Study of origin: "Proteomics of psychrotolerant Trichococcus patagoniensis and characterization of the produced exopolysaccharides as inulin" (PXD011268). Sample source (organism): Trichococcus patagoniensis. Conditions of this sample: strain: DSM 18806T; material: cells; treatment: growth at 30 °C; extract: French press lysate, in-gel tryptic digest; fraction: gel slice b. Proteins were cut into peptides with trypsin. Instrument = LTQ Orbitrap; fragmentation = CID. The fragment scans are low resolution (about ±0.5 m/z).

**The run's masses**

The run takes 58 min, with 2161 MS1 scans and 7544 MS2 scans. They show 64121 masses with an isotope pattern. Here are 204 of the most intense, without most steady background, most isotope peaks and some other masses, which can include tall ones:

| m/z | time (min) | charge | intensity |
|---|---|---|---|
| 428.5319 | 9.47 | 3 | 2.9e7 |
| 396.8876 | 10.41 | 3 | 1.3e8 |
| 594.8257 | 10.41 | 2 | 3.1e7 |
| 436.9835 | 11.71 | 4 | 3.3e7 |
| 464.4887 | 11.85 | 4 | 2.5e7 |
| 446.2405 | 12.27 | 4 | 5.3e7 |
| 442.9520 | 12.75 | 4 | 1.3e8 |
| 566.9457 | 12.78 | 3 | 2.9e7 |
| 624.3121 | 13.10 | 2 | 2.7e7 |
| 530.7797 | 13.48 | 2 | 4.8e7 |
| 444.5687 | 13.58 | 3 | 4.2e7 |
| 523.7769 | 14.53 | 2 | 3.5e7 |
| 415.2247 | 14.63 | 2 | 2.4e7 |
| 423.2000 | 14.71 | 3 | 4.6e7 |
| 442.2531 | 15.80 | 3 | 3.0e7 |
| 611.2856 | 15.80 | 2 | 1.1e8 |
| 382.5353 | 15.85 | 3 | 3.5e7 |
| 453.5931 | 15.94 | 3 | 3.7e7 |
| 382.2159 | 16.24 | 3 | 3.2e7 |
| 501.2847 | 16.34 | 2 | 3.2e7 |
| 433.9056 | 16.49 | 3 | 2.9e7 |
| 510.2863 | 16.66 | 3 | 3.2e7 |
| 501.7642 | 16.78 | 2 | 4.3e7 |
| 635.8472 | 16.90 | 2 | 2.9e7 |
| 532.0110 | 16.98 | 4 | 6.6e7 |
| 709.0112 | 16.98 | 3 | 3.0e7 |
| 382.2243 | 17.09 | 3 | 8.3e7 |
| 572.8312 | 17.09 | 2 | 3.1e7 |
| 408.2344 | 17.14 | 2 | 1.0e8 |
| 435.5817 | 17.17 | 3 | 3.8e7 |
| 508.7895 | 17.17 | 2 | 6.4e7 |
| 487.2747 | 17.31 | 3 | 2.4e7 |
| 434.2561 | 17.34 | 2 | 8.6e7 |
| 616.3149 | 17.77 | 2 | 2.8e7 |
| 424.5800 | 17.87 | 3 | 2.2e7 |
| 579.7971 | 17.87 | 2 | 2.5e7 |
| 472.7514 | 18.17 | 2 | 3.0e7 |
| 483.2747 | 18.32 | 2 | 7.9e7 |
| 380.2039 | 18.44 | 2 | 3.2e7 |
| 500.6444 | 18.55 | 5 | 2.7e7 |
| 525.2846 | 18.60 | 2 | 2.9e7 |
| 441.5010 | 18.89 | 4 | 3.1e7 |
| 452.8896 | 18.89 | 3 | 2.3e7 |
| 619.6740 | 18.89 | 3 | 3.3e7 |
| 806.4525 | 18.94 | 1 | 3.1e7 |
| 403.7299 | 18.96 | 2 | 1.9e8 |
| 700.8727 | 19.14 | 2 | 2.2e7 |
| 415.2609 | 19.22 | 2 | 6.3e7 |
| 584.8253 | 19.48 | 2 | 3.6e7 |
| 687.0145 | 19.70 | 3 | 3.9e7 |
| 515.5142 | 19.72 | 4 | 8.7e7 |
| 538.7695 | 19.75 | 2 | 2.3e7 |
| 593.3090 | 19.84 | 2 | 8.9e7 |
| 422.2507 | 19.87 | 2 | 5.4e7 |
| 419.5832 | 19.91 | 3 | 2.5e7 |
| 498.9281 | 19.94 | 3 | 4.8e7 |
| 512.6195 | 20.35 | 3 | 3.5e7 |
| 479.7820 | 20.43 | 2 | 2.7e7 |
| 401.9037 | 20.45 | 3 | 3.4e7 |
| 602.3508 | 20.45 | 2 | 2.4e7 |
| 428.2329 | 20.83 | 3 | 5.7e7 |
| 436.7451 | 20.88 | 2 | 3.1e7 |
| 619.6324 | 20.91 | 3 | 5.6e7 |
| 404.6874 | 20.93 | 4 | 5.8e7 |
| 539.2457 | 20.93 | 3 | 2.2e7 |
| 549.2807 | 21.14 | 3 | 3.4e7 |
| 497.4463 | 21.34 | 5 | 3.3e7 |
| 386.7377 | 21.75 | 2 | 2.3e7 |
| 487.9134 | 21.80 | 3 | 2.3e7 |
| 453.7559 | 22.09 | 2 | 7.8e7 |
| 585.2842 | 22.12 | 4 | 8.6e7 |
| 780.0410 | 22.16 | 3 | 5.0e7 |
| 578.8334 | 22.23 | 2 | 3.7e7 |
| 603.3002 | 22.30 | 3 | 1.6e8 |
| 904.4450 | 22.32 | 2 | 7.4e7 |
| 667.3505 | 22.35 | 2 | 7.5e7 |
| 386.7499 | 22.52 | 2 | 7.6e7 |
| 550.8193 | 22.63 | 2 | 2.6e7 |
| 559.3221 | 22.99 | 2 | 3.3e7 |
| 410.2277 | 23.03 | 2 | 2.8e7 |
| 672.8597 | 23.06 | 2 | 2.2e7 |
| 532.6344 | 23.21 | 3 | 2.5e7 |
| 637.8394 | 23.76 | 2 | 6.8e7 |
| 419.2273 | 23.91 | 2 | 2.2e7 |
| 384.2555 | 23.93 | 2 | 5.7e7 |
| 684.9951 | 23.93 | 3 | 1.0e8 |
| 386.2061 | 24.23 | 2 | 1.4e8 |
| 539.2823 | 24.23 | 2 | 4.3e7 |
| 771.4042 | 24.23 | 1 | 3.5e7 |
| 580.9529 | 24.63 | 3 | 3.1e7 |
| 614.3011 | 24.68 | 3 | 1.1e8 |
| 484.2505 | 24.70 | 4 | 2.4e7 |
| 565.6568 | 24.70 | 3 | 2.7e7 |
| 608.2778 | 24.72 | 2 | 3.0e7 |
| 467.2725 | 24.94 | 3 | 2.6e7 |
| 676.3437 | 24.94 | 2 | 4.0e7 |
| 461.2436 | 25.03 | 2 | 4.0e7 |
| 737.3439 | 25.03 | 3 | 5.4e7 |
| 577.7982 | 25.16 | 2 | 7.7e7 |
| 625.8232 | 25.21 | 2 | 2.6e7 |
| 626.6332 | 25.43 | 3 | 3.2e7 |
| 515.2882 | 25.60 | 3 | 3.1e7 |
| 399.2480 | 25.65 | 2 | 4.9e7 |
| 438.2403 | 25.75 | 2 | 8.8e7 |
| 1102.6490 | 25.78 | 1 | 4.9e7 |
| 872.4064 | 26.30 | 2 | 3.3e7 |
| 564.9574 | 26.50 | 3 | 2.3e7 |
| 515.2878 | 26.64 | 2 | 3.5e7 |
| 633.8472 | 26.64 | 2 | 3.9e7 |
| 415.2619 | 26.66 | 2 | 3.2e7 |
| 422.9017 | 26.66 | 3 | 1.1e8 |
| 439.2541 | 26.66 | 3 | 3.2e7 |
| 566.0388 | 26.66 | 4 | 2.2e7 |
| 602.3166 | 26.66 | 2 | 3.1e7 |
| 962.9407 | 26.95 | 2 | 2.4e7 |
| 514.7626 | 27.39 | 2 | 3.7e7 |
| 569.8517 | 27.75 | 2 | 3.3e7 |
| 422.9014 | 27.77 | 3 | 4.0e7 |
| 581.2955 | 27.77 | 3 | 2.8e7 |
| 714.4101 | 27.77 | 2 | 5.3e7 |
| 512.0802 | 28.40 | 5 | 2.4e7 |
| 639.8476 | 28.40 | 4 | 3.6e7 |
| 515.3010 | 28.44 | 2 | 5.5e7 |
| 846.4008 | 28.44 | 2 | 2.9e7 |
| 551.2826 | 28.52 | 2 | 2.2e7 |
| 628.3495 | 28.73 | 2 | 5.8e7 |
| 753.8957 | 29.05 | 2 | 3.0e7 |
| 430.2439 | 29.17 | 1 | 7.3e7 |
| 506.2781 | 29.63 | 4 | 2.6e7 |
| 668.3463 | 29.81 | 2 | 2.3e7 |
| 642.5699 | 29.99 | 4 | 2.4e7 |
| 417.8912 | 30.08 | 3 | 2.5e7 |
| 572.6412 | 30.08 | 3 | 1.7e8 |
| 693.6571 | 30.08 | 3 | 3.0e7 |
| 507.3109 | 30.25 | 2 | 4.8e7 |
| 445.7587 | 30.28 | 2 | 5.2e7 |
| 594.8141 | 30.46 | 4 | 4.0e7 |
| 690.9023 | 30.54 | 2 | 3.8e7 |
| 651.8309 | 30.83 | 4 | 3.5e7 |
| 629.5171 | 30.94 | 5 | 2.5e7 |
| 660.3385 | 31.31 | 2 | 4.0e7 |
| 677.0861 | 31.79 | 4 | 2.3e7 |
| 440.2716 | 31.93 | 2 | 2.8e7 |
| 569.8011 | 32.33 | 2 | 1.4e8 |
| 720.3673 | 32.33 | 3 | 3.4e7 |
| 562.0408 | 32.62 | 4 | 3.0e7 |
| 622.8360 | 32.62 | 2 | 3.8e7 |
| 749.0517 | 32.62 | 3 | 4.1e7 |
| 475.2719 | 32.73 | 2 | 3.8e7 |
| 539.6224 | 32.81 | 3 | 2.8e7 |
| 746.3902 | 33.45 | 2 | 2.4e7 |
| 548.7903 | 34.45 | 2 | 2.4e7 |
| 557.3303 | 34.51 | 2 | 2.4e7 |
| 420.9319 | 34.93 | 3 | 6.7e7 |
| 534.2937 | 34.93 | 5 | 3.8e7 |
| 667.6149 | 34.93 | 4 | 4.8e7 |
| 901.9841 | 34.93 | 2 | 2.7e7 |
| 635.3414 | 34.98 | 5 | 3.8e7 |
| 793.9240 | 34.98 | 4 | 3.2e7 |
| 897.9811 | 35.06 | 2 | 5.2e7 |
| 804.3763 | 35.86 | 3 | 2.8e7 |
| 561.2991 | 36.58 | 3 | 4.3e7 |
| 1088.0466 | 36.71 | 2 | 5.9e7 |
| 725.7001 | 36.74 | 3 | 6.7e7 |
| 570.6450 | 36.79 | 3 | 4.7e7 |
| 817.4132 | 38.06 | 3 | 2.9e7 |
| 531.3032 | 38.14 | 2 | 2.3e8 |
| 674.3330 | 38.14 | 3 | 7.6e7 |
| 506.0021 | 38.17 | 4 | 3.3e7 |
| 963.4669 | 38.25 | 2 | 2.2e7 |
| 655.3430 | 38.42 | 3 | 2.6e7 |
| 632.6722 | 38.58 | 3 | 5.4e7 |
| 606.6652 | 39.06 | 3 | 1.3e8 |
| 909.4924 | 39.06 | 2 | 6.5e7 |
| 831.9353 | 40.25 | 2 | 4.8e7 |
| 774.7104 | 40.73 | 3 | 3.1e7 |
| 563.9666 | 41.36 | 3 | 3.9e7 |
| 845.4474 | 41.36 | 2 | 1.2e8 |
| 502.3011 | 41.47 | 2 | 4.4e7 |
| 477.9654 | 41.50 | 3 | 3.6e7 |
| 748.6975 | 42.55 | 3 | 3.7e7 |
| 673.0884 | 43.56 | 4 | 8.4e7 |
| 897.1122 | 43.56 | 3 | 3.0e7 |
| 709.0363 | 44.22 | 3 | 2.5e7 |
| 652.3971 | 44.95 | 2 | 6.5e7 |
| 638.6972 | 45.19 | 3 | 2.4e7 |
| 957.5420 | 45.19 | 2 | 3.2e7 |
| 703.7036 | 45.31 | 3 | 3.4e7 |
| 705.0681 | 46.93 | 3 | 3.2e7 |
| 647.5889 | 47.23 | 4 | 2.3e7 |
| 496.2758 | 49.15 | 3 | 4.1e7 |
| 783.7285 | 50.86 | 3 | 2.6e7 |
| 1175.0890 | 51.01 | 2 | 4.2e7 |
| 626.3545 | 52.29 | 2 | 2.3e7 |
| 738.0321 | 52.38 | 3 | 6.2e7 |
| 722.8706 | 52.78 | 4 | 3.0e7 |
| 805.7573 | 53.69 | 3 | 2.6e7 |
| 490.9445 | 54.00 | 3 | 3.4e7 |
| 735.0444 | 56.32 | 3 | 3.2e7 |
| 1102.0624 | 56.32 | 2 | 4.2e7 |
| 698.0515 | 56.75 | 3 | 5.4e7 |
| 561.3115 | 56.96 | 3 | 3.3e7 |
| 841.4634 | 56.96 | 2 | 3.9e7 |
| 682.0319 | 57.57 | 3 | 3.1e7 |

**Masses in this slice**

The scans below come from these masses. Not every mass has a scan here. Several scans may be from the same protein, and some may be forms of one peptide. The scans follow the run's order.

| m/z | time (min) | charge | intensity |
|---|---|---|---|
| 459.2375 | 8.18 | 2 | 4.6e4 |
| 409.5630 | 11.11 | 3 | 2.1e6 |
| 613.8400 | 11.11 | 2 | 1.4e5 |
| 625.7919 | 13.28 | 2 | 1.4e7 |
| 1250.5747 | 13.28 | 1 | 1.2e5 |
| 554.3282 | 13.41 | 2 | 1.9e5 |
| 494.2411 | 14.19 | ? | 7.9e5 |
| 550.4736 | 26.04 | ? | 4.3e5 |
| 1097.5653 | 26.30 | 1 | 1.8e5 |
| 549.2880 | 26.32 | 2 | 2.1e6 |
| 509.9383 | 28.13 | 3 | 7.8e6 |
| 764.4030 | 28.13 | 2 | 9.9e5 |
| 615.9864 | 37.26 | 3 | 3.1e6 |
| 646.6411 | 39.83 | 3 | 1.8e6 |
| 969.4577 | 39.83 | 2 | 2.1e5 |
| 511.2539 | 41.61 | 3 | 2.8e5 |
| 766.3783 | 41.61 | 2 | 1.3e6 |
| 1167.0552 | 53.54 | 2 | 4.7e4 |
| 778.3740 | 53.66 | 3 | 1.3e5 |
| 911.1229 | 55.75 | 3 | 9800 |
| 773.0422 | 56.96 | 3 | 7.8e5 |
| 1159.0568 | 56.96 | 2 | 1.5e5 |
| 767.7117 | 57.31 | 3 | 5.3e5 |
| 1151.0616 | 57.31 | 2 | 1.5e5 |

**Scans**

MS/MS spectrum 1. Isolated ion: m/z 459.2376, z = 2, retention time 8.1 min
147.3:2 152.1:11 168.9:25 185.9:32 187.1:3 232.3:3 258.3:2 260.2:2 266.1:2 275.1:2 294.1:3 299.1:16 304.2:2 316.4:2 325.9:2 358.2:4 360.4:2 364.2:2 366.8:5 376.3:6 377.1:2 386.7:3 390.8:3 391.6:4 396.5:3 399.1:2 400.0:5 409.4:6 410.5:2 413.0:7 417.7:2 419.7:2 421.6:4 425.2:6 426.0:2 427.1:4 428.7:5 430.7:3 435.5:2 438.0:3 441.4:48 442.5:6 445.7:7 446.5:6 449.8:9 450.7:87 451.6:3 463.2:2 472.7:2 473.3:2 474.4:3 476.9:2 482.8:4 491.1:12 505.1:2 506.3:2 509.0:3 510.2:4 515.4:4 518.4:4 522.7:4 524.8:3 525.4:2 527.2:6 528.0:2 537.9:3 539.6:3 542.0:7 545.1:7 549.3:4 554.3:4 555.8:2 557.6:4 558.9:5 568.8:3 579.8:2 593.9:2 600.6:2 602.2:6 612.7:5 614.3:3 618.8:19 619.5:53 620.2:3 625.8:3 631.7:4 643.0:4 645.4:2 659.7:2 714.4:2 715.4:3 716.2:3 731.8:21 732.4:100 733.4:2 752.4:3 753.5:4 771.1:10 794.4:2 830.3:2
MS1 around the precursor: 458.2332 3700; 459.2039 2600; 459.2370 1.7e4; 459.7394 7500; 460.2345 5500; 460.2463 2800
Best match: GQLQDTGAK (99%)
Assigned peaks: y3 = 275.1, y5 = 491.1, y6 = 619.5, y7 = 732.4, b2 = 185.9, b3 = 299.1, b4 = 427.1, b5 = 542.0, b6 = 643.0, b8 = 771.1, y6-NH3 = 602.2, b2-NH3 = 168.9, precursor-H2O^2+ = 449.8, y7 13C = 733.4

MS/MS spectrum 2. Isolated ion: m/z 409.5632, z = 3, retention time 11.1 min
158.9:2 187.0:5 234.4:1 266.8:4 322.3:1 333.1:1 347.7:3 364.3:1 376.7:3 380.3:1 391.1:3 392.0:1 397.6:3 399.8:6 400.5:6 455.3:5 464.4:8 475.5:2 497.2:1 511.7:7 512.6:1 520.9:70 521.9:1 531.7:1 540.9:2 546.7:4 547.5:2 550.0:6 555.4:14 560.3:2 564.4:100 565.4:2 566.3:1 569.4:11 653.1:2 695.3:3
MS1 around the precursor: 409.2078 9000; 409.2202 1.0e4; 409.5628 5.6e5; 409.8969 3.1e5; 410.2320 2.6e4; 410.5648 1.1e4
Best match: VSLEHEAKVSK (99%)
Assigned peaks: y7^2+ = 399.8, y8^2+ = 464.4, y9^2+ = 520.9, y10^2+ = 564.4, y10^3+ = 376.7, b2 = 187.0, b6 = 695.3, y8-H2O^2+ = 455.3, y10-H2O^2+ = 555.4

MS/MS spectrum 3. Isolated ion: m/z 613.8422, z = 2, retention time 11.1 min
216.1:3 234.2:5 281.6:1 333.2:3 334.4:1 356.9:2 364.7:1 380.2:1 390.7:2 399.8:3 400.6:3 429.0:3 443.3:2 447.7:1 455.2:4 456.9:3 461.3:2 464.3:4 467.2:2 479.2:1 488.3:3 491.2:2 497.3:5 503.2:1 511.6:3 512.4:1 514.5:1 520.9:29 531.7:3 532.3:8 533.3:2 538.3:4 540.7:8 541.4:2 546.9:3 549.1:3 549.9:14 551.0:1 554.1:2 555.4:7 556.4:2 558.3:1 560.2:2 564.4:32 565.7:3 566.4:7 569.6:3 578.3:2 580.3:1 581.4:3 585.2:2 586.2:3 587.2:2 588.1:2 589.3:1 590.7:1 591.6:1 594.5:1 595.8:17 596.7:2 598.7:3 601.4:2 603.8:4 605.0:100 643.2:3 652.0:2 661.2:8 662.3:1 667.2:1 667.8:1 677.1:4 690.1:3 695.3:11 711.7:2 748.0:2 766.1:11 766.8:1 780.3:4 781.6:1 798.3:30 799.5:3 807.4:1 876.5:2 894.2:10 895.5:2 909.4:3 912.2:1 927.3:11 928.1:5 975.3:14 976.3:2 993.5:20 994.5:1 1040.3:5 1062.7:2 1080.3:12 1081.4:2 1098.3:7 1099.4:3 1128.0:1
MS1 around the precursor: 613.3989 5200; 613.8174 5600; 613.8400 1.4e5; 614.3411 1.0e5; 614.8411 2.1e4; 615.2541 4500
Same neutral mass as scan 2, at another charge and at about the same time. The peaks in common include scan 2's b6, y9^2+ and y10^2+.
Best match: VSLEHEAKVSK (99%)
Assigned peaks: y3 = 333.2, y4 = 461.3, y5 = 532.3, y6 = 661.2, y7 = 798.3, y8 = 927.3, y9 = 1040.3, y9^2+ = 520.9, y10^2+ = 564.4, b4 = 429.0, b6 = 695.3, b7 = 766.1, b8 = 894.2, b9 = 993.5, b10 = 1080.3, y6-H2O = 643.2, y7-H2O = 780.3, y8-H2O = 909.4, b6-H2O = 677.1, b9-H2O = 975.3, precursor-H2O^2+ = 605.0, y5 13C = 533.3, y6 13C = 662.3, y7 13C = 799.5, y8 13C = 928.1, b9 13C = 994.5, b10 13C = 1081.4

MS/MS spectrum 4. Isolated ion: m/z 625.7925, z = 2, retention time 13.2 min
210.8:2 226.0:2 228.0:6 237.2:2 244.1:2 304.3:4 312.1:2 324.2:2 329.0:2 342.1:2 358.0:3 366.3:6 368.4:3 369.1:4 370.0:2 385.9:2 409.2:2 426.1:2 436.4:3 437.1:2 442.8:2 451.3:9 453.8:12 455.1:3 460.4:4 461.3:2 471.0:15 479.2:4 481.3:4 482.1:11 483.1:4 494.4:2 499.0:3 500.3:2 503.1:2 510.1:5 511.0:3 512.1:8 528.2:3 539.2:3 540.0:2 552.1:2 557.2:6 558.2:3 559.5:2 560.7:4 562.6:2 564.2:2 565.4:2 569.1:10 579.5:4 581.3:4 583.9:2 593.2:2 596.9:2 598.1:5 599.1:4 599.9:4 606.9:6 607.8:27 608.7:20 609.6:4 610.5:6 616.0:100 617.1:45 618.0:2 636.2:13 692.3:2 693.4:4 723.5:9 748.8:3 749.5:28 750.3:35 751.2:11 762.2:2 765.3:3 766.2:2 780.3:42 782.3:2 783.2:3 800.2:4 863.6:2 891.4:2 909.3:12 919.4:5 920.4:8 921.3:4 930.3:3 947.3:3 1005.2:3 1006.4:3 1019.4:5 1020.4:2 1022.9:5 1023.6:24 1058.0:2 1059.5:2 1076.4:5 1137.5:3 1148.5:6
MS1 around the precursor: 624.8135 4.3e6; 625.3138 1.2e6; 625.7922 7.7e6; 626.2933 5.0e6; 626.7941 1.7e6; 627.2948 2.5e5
Best match: INNEGSGQFER (99%)
Assigned peaks: y2 = 304.3, y3 = 451.3, y5 = 636.2, y6 = 723.5, y7 = 780.3, y8 = 909.3, y9 = 1023.6, y10 = 1137.5, y10^2+ = 569.1, b2 = 228.0, b3 = 342.1, b4 = 471.0, b5 = 528.2, b8 = 800.2, b9 = 947.3, b10 = 1076.4, b6-NH3 = 598.1, b8-H2O = 782.3, b8-NH3 = 783.2, b9-NH3 = 930.3, b10-NH3 = 1059.5

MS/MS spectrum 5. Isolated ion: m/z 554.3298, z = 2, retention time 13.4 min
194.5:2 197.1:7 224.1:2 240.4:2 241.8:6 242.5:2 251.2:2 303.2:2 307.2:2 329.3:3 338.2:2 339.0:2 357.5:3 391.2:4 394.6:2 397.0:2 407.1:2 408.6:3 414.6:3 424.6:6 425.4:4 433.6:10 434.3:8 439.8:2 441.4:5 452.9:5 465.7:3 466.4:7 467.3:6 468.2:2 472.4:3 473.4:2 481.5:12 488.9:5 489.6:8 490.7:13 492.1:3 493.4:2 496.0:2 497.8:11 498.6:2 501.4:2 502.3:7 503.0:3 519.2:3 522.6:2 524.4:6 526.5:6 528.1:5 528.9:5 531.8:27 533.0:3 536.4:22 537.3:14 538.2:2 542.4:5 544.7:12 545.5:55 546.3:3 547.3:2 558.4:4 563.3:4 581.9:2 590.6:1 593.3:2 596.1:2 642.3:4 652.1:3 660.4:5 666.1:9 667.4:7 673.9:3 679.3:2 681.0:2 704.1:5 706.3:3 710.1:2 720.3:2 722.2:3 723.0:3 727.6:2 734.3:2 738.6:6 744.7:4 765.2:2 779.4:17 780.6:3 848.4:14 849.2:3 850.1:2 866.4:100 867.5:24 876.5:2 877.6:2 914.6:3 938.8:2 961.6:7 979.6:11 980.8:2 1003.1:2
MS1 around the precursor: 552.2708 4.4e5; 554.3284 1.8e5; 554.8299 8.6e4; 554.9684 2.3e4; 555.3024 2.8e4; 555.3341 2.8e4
Best match: LKSLEAYRK (99%)
Assigned peaks: y2 = 303.2, y3 = 466.4, y5 = 666.1, y6 = 779.4, y7 = 866.4, y7^2+ = 433.6, y8^2+ = 497.8, b3 = 329.3, b6 = 642.3, b8 = 961.6, b8^2+ = 481.5, y7-H2O = 848.4, b2-H2O = 224.1, precursor-H2O^2+ = 545.5, y6 13C = 780.6, y7-H2O 13C = 849.2, y7 13C = 867.5

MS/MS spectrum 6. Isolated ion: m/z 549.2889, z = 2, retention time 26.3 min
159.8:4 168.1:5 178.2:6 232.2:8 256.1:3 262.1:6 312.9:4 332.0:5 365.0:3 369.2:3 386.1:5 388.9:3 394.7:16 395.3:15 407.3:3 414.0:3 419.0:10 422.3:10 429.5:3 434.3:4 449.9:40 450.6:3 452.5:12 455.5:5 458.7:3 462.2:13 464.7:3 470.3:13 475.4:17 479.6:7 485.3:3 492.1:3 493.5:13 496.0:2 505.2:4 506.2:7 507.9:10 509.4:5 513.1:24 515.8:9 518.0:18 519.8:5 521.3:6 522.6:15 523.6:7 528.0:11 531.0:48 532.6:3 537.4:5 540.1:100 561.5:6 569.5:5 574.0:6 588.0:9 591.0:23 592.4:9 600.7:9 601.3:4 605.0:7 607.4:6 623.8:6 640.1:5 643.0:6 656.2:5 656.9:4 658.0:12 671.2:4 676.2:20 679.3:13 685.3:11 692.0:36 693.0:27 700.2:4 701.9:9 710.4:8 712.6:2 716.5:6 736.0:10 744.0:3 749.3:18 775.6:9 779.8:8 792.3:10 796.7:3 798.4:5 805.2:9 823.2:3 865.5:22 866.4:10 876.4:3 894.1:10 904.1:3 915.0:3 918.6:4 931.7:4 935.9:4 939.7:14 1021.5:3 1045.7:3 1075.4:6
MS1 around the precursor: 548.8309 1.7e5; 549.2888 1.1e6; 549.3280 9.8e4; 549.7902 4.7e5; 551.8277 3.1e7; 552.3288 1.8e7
Best match: GTM[Oxidation]LSVAFAGK (99%)
Assigned peaks: y4 = 422.3, y5 = 493.5, y6 = 592.4, y7 = 679.3, y9 = 939.7, y9^2+ = 470.3, b5 = 506.2, b7 = 676.2, y8-NH3 = 775.6, b9-H2O = 876.4, precursor-H2O^2+ = 540.1

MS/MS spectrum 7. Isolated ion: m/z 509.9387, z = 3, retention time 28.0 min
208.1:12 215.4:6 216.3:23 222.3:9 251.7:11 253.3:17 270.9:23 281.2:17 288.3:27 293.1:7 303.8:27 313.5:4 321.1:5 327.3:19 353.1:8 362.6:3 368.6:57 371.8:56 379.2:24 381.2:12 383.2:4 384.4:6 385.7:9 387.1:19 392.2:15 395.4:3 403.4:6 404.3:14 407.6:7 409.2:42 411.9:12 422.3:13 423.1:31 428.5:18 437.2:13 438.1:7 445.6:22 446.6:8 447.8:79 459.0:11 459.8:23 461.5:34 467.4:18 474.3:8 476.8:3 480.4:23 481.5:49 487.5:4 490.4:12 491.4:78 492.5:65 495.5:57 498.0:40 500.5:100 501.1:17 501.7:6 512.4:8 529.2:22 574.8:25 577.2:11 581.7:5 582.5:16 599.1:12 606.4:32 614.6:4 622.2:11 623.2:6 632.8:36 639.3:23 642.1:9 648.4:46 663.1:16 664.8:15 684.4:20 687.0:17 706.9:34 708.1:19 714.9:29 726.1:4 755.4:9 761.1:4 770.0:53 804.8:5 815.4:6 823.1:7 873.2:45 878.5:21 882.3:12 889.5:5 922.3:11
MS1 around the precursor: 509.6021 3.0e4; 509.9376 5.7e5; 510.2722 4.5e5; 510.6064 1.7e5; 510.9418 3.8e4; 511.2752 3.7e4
Best match: VTM[Oxidation]KYPSVFLNGR (85%)
Assigned peaks: y5 = 606.4, y5^2+ = 303.8, y6^2+ = 353.1, y8 = 889.5, y8^2+ = 445.6, y12^2+ = 714.9, b5 = 639.3, b6^2+ = 368.6, b8^2+ = 461.5

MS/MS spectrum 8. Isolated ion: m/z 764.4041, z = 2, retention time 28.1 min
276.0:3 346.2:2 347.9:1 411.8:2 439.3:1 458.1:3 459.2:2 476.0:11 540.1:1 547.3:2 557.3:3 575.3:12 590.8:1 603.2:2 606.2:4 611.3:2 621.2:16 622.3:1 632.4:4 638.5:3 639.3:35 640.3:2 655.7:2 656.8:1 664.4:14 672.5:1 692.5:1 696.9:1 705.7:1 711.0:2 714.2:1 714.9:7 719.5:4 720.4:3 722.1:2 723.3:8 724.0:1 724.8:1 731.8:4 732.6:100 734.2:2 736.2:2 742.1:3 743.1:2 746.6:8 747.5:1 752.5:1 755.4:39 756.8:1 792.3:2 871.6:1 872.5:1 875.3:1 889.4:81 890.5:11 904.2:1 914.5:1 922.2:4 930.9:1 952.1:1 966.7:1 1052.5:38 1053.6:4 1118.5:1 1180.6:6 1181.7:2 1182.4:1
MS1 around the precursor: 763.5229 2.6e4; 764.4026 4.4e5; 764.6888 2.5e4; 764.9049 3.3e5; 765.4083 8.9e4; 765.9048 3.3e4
The same neutral mass as scan 7, at another charge and at about the same time. Recurring here: that scan's b5, y5, y8 and y12^2+.
Best match: VTM[Oxidation]KYPSVFLNGR (99%)
Assigned peaks: y5 = 606.2, y8 = 889.4, y9 = 1052.5, y10 = 1180.6, y11^2+ = 664.4, y12^2+ = 714.9, b4 = 476.0, b5 = 639.3, b6 = 736.2, b4-H2O = 458.1, b5-H2O = 621.2, precursor-H2O^2+ = 755.4, b5 13C = 640.3, y8 13C = 890.5, y9 13C = 1053.6, y10 13C = 1181.7

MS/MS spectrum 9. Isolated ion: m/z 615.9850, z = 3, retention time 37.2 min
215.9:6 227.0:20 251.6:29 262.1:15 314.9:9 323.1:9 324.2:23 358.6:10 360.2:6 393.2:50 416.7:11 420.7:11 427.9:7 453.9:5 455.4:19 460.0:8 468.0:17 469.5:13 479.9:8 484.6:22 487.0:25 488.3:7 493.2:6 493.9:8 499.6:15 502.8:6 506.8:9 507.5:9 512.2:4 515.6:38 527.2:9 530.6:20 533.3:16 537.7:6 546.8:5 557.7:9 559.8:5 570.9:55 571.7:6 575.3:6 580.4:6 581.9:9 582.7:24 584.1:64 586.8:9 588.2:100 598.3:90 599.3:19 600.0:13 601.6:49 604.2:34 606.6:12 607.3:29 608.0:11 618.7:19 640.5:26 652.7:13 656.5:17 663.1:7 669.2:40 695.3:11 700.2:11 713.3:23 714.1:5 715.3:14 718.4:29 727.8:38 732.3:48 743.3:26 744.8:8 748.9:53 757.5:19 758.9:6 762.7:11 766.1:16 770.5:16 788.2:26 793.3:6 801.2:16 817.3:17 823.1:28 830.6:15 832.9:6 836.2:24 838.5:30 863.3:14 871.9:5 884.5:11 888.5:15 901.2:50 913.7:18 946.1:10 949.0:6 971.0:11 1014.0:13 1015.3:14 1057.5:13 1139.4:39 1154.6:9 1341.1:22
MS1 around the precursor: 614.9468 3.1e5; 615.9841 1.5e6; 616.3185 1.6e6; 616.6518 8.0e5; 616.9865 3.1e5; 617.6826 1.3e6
Best match: VSKISEEQLYYLMSR (99%)
Assigned peaks: y2 = 262.1, y3 = 393.2, y5 = 669.2, y6^2+ = 416.7, y8^2+ = 537.7, y9^2+ = 601.6, y13^2+ = 830.6, b8 = 901.2, b12^2+ = 727.8, y4-H2O = 488.3, b10-H2O^2+ = 580.4, b12-H2O^2+ = 718.4

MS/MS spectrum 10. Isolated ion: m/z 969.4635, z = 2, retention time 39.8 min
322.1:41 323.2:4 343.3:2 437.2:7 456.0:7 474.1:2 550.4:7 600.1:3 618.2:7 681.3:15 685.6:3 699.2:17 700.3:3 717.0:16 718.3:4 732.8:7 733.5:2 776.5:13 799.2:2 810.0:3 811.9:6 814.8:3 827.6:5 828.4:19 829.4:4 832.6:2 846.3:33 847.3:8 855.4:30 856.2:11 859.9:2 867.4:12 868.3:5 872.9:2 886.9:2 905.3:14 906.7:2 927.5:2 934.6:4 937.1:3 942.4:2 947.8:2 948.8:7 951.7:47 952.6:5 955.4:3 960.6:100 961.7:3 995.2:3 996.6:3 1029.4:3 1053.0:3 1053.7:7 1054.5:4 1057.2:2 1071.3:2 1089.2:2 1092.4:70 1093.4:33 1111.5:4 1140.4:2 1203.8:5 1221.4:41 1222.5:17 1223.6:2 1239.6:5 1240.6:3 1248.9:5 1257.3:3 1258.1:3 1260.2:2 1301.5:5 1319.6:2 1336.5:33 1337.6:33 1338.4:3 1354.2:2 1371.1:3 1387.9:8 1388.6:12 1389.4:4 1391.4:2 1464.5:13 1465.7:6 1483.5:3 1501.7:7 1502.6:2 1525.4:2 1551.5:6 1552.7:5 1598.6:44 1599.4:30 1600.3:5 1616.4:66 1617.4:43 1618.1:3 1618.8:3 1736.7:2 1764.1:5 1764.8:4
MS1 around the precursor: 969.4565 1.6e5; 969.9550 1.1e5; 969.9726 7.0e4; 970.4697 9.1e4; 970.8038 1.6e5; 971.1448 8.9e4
Best match: EVSASKDEPQWMLDFR (99%)
Assigned peaks: y2 = 322.1, y3 = 437.2, y5 = 681.3, y6 = 867.4, y7 = 995.2, y8 = 1092.4, y9 = 1221.4, y10 = 1336.5, y11 = 1464.5, y11^2+ = 732.8, y12 = 1551.5, y12^2+ = 776.5, y13^2+ = 811.9, y14^2+ = 855.4, y15^2+ = 905.3, b5 = 474.1, b7 = 717.0, b8 = 846.3, b10 = 1071.3, b12 = 1388.6, b13 = 1501.7, b14 = 1616.4, b5-H2O = 456.0, b7-H2O = 699.2, b8-H2O = 828.4, b11-H2O = 1239.6, b13-H2O = 1483.5, b14-H2O = 1598.6, precursor-H2O^2+ = 960.6, b8-H2O 13C = 829.4, b8 13C = 847.3, y6 13C = 868.3, y8 13C = 1093.4, y9 13C = 1222.5, b11-H2O 13C = 1240.6, y10 13C = 1337.6, y11 13C = 1465.7, b13 13C = 1502.6, y12 13C = 1552.7, b14-H2O 13C = 1599.4, b14 13C = 1617.4

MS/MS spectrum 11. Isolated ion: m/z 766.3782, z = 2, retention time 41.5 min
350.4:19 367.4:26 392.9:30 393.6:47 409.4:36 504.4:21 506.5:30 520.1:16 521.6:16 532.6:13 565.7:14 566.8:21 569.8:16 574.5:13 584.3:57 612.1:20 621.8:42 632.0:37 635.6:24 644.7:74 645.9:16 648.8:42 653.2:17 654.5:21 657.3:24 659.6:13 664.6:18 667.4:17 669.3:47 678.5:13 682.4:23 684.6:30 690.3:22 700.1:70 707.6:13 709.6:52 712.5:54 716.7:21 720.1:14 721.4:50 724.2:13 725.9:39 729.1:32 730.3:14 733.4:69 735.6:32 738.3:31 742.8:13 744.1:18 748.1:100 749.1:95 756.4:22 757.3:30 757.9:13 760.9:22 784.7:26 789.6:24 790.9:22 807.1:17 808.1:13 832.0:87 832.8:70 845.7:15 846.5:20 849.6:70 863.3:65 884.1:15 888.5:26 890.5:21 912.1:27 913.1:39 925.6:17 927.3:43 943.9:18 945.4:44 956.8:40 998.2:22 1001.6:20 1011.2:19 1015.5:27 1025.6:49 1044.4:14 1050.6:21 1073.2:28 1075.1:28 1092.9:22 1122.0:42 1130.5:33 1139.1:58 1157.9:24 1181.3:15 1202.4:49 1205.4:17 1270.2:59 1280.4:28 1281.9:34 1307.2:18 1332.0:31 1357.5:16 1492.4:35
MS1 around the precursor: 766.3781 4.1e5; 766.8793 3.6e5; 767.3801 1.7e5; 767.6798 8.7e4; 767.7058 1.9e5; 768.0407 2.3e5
Best match: ISEEQLYYLMSR (99%)
Assigned peaks: y3 = 392.9, y5 = 669.3, y6 = 832.0, y7 = 945.4, y8 = 1073.2, y9 = 1202.4, b6 = 700.1, b7 = 863.3, b11 = 1357.5, precursor-H2O^2+ = 757.3

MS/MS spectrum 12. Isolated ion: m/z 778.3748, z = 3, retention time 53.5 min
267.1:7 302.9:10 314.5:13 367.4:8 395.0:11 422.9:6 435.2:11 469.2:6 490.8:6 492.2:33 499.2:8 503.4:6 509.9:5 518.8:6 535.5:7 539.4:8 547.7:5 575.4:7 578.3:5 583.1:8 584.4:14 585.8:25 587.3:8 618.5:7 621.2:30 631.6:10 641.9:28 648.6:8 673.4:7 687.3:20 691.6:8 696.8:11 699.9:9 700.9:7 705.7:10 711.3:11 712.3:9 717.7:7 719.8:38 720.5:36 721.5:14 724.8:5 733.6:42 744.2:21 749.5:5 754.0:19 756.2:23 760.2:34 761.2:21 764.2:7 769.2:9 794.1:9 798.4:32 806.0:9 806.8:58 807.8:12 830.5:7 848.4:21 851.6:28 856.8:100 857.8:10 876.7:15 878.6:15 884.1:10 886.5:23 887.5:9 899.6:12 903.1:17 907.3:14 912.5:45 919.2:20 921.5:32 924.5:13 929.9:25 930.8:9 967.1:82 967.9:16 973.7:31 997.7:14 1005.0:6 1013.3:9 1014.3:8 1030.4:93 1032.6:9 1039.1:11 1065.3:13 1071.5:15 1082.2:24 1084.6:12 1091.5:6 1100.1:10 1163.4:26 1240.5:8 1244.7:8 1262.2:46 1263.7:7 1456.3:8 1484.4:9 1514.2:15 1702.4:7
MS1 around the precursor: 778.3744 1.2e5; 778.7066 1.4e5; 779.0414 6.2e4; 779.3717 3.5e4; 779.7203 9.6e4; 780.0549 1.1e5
Best match: GLSESQATEM[Oxidation]IVM[Oxidation]GFVEPFTK (99%)
Assigned peaks: y3 = 395.0, y4 = 492.2, y5 = 621.2, y6 = 720.5, y8 = 924.5, y9 = 1071.5, y10^2+ = 585.8, y17^2+ = 973.7, y19^2+ = 1082.2, b7 = 673.4, b11 = 1163.4, b13^2+ = 705.7, b14^2+ = 733.6, b16^2+ = 856.8, b17^2+ = 921.5, y8-NH3 = 907.3, b14-H2O^2+ = 724.8, b15-H2O^2+ = 798.4, b17-H2O^2+ = 912.5, y6 13C = 721.5

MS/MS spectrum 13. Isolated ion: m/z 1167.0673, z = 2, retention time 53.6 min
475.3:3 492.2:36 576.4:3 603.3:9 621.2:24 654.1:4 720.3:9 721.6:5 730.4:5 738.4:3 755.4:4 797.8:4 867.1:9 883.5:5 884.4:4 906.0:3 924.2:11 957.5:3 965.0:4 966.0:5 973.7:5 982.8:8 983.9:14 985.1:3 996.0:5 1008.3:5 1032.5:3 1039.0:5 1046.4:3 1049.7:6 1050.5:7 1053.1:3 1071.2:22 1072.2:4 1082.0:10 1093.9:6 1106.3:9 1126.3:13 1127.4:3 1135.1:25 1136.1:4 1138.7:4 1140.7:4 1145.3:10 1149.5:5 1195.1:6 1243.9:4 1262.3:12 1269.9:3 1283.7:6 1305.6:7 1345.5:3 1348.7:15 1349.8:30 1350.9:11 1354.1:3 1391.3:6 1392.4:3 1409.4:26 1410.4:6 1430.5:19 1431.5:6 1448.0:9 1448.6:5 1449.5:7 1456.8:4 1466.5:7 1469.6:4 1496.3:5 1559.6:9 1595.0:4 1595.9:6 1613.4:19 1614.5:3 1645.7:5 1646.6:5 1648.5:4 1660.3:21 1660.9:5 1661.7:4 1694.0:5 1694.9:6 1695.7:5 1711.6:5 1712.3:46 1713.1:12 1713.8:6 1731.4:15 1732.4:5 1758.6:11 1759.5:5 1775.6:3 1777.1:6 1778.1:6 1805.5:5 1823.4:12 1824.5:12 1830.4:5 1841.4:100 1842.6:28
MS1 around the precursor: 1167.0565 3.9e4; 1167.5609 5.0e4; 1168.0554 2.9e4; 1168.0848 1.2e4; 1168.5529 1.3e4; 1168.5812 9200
The same neutral mass as scan 12, at another charge and at about the same time. Shared peaks include scan 12's y4, y5, y6, y8, y9, y17^2+ and y19^2+.
Best match: GLSESQATEM[Oxidation]IVM[Oxidation]GFVEPFTK (99%)
Assigned peaks: y4 = 492.2, y5 = 621.2, y6 = 720.3, y7 = 867.1, y8 = 924.2, y9 = 1071.2, y12 = 1430.5, y13 = 1559.6, y14 = 1660.3, y15 = 1731.4, y17^2+ = 973.7, y19^2+ = 1082.0, b12 = 1262.3, b13 = 1409.4, b14 = 1466.5, b15 = 1613.4, b16 = 1712.3, b17 = 1841.4, y9-H2O = 1053.1, b11-H2O = 1145.3, b13-H2O = 1391.3, b17-H2O = 1823.4, y9 13C = 1072.2, b13 13C = 1410.4, y12 13C = 1431.5, b15 13C = 1614.5, b16 13C = 1713.1, y15 13C = 1732.4, b17 13C = 1842.6

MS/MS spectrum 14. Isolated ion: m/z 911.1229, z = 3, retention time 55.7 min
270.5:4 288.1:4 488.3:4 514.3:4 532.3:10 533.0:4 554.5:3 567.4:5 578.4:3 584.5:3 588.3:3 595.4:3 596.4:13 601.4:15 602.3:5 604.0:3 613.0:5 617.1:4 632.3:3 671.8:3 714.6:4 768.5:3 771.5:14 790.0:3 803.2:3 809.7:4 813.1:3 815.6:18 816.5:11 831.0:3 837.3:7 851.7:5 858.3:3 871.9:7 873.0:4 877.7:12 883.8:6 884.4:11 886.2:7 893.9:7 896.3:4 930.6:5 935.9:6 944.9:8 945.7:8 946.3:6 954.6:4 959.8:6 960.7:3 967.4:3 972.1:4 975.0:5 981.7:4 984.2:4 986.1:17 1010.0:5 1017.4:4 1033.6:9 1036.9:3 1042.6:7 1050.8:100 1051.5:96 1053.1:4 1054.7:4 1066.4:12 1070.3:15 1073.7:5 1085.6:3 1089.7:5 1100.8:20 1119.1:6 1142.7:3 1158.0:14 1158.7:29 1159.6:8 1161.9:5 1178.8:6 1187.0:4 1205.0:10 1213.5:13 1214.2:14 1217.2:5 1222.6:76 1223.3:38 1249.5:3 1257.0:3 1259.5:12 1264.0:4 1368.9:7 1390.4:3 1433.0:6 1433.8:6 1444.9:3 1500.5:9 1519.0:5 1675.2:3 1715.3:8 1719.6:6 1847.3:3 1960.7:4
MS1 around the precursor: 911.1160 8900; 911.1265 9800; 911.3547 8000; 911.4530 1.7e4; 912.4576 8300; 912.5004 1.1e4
Best match: TWEDVPDEIKETFEKIGIPEAER (99%)
Assigned peaks: y5 = 601.4, y6 = 714.6, y7 = 771.5, y8 = 884.4, y16^2+ = 944.9, y18^2+ = 1050.8, y19^2+ = 1100.8, y20^2+ = 1158.0, y21^2+ = 1222.6, y22^3+ = 877.7, b2 = 288.1, b4 = 532.3, b9 = 1085.6, b10 = 1213.5, b11^2+ = 671.8, b18^2+ = 1066.4, b4-H2O = 514.3, y5 13C = 602.3

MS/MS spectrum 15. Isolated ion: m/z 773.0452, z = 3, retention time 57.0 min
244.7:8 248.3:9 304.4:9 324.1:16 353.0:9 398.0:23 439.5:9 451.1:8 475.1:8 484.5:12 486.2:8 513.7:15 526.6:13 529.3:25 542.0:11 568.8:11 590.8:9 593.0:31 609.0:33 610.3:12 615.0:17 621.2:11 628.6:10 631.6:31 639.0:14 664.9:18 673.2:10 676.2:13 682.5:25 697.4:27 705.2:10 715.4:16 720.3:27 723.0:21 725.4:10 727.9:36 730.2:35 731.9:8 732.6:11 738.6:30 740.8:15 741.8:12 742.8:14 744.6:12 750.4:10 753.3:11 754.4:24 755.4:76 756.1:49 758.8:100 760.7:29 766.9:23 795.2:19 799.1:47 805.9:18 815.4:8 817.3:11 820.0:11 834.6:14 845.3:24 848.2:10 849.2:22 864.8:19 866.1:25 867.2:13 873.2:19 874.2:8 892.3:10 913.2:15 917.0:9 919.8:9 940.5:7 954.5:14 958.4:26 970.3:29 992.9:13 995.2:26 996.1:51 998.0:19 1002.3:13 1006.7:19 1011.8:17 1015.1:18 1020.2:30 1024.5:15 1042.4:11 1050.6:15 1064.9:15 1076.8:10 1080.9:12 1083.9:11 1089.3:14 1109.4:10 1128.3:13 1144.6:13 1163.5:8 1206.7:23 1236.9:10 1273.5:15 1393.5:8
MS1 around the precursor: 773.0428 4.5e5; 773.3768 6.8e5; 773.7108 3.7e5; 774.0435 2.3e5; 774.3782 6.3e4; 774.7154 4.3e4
Against scan 12, this peptide measures about 15.99 Da lighter. Shared peaks include that scan's b7, b11, y5 and y6. Moved by the same mass, divided by the ion's charge: scan 12's b13^2+ to 697.4, b16^2+ to 849.2.
Best match: GLSESQATEM[Oxidation]IVMGFVEPFTK (90%)
Assigned peaks: y2 = 248.3, y5 = 621.2, y6 = 720.3, b7 = 673.2, b10 = 1050.6, b11 = 1163.5, b12^2+ = 631.6, b13^2+ = 697.4, b15^2+ = 799.1, b16^2+ = 849.2

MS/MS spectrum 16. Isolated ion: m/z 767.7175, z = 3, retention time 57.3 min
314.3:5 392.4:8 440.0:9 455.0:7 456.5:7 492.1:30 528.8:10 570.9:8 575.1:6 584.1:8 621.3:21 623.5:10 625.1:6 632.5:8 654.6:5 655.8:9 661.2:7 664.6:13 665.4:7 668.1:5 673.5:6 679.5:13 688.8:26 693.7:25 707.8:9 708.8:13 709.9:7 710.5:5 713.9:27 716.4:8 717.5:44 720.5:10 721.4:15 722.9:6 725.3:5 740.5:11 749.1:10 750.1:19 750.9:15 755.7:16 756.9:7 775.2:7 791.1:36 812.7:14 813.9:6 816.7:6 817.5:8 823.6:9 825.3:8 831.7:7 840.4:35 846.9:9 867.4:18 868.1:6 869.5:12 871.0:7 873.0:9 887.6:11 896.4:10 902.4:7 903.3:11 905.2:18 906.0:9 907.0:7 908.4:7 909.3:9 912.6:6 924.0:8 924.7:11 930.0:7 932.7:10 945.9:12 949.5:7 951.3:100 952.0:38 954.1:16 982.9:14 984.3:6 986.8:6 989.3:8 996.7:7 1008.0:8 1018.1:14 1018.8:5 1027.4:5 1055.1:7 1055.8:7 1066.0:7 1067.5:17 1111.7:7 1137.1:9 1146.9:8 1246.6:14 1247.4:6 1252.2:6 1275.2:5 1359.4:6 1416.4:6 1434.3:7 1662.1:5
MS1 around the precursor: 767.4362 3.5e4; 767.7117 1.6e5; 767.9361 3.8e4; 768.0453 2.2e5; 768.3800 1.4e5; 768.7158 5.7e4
Compared with scan 15, the neutral mass is about 15.98 Da lighter. The peaks in common include that scan's y5 and y6. Moved by the same mass, divided by the ion's charge: that scan's b15^2+ to 791.1.
Best match: GLSESQATEMIVMGFVEPFTK (90%)
Assigned peaks: y4 = 492.1, y5 = 621.3, y6 = 720.5, y7 = 867.4, y19^2+ = 1066.0, b9 = 903.3, b12 = 1246.6, b14^2+ = 717.5, b15^2+ = 791.1, b16^2+ = 840.4, b18^2+ = 954.1, b19^2+ = 1027.4, b14-H2O^2+ = 708.8, b17-H2O^2+ = 896.4

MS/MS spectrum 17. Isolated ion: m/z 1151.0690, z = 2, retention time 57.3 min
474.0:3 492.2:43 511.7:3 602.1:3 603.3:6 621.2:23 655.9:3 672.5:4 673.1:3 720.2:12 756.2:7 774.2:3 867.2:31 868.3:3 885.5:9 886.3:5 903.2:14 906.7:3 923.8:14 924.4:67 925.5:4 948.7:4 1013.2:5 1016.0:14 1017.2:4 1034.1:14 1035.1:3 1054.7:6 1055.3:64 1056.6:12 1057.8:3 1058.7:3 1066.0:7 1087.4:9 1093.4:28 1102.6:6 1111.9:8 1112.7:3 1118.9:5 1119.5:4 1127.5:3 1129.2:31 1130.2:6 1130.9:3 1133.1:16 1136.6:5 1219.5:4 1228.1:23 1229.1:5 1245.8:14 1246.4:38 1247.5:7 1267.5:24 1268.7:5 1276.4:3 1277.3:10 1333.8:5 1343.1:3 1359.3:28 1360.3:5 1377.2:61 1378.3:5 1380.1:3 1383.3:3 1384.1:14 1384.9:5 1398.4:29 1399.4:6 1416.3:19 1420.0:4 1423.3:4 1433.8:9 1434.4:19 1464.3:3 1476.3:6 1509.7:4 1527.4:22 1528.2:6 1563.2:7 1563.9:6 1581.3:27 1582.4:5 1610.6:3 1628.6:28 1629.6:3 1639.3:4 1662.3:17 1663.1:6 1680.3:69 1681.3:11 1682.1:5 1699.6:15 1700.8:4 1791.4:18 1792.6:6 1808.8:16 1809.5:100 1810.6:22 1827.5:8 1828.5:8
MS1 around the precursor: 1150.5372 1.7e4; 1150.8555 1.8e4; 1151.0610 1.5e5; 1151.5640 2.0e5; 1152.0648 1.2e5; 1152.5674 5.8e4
Same neutral mass as scan 16, at another charge and at about the same time. Recurring here: that scan's b9, b12, y4, y5, y6, y7 and y19^2+.
Best match: GLSESQATEMIVMGFVEPFTK (99%)
Assigned peaks: y4 = 492.2, y5 = 621.2, y6 = 720.2, y7 = 867.2, y8 = 924.4, y9 = 1055.3, y11 = 1267.5, y12 = 1398.4, y13 = 1527.4, y14 = 1628.6, y15 = 1699.6, y16 = 1827.5, y19^2+ = 1066.0, b6 = 602.1, b7 = 673.1, b8 = 774.2, b9 = 903.2, b10 = 1034.1, b12 = 1246.4, b13 = 1377.2, b14 = 1434.4, b15 = 1581.3, b17 = 1809.5, y14-H2O = 1610.6, b8-H2O = 756.2, b10-H2O = 1016.0, b11-H2O = 1129.2, b13-H2O = 1359.3, b14-H2O = 1416.3, b17-H2O = 1791.4, y7 13C = 868.3, y8 13C = 925.5, b10 13C = 1035.1, b12 13C = 1247.5, y11 13C = 1268.7, b13 13C = 1378.3, y12 13C = 1399.4, y13 13C = 1528.2, b15 13C = 1582.4, y14 13C = 1629.6, b17 13C = 1810.6, y16 13C = 1828.5

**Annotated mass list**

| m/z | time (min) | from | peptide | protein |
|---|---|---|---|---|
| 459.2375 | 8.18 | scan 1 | GQLQDTGAK | Iron-regulated ABC transporter membrane component SufB (A0A2T5IIW4) |
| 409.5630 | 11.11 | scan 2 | VSLEHEAKVSK | Iron-regulated ABC transporter membrane component SufB (A0A2T5IIW4) |
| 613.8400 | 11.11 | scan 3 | VSLEHEAKVSK | Iron-regulated ABC transporter membrane component SufB (A0A2T5IIW4) |
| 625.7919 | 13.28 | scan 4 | INNEGSGQFER | Iron-regulated ABC transporter membrane component SufB (A0A2T5IIW4) |
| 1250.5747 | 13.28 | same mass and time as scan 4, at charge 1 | INNEGSGQFER | Iron-regulated ABC transporter membrane component SufB (A0A2T5IIW4) |
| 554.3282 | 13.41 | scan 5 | LKSLEAYRK | Iron-regulated ABC transporter membrane component SufB (A0A2T5IIW4) |
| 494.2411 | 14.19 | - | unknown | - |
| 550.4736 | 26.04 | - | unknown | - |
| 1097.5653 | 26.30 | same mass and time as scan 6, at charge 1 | GTM[Oxidation]LSVAFAGK | Iron-regulated ABC transporter membrane component SufB (A0A2T5IIW4) |
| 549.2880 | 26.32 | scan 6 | GTM[Oxidation]LSVAFAGK | Iron-regulated ABC transporter membrane component SufB (A0A2T5IIW4) |
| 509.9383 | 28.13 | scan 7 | VTM[Oxidation]KYPSVFLNGR | Iron-regulated ABC transporter membrane component SufB (A0A2T5IIW4) |
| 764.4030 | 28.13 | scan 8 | VTM[Oxidation]KYPSVFLNGR | Iron-regulated ABC transporter membrane component SufB (A0A2T5IIW4) |
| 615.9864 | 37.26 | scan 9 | VSKISEEQLYYLMSR | Iron-regulated ABC transporter membrane component SufB (A0A2T5IIW4) |
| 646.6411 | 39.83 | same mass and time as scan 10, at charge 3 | EVSASKDEPQWMLDFR | Iron-regulated ABC transporter membrane component SufB (A0A2T5IIW4) |
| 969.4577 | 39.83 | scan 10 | EVSASKDEPQWMLDFR | Iron-regulated ABC transporter membrane component SufB (A0A2T5IIW4) |
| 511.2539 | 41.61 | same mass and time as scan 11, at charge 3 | ISEEQLYYLMSR | Iron-regulated ABC transporter membrane component SufB (A0A2T5IIW4) |
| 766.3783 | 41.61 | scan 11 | ISEEQLYYLMSR | Iron-regulated ABC transporter membrane component SufB (A0A2T5IIW4) |
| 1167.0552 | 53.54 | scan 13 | GLSESQATEM[Oxidation]IVM[Oxidation]GFVEPFTK | Iron-regulated ABC transporter membrane component SufB (A0A2T5IIW4) |
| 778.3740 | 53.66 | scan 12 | GLSESQATEM[Oxidation]IVM[Oxidation]GFVEPFTK | Iron-regulated ABC transporter membrane component SufB (A0A2T5IIW4) |
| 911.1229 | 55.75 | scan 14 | TWEDVPDEIKETFEKIGIPEAER | Iron-regulated ABC transporter membrane component SufB (A0A2T5IIW4) |
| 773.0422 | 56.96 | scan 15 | GLSESQATEM[Oxidation]IVMGFVEPFTK | Iron-regulated ABC transporter membrane component SufB (A0A2T5IIW4) |
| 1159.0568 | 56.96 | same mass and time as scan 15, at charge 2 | GLSESQATEM[Oxidation]IVMGFVEPFTK | Iron-regulated ABC transporter membrane component SufB (A0A2T5IIW4) |
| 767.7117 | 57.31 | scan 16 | GLSESQATEMIVMGFVEPFTK | Iron-regulated ABC transporter membrane component SufB (A0A2T5IIW4) |
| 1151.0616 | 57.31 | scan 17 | GLSESQATEMIVMGFVEPFTK | Iron-regulated ABC transporter membrane component SufB (A0A2T5IIW4) |

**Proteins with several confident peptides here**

- Scans 1, 2, 3, 4, 5, 6, 7, 8, 9, 10, 11, 12, 13, 14, 15, 16 and 17: 11 peptides of Iron-regulated ABC transporter membrane component SufB (C8U37_11210, A0A2T5IIW4). These scans cover residues 35-59, 90-112, 203-213, 294-306, 310-329 and 398-441 of its 464 residues.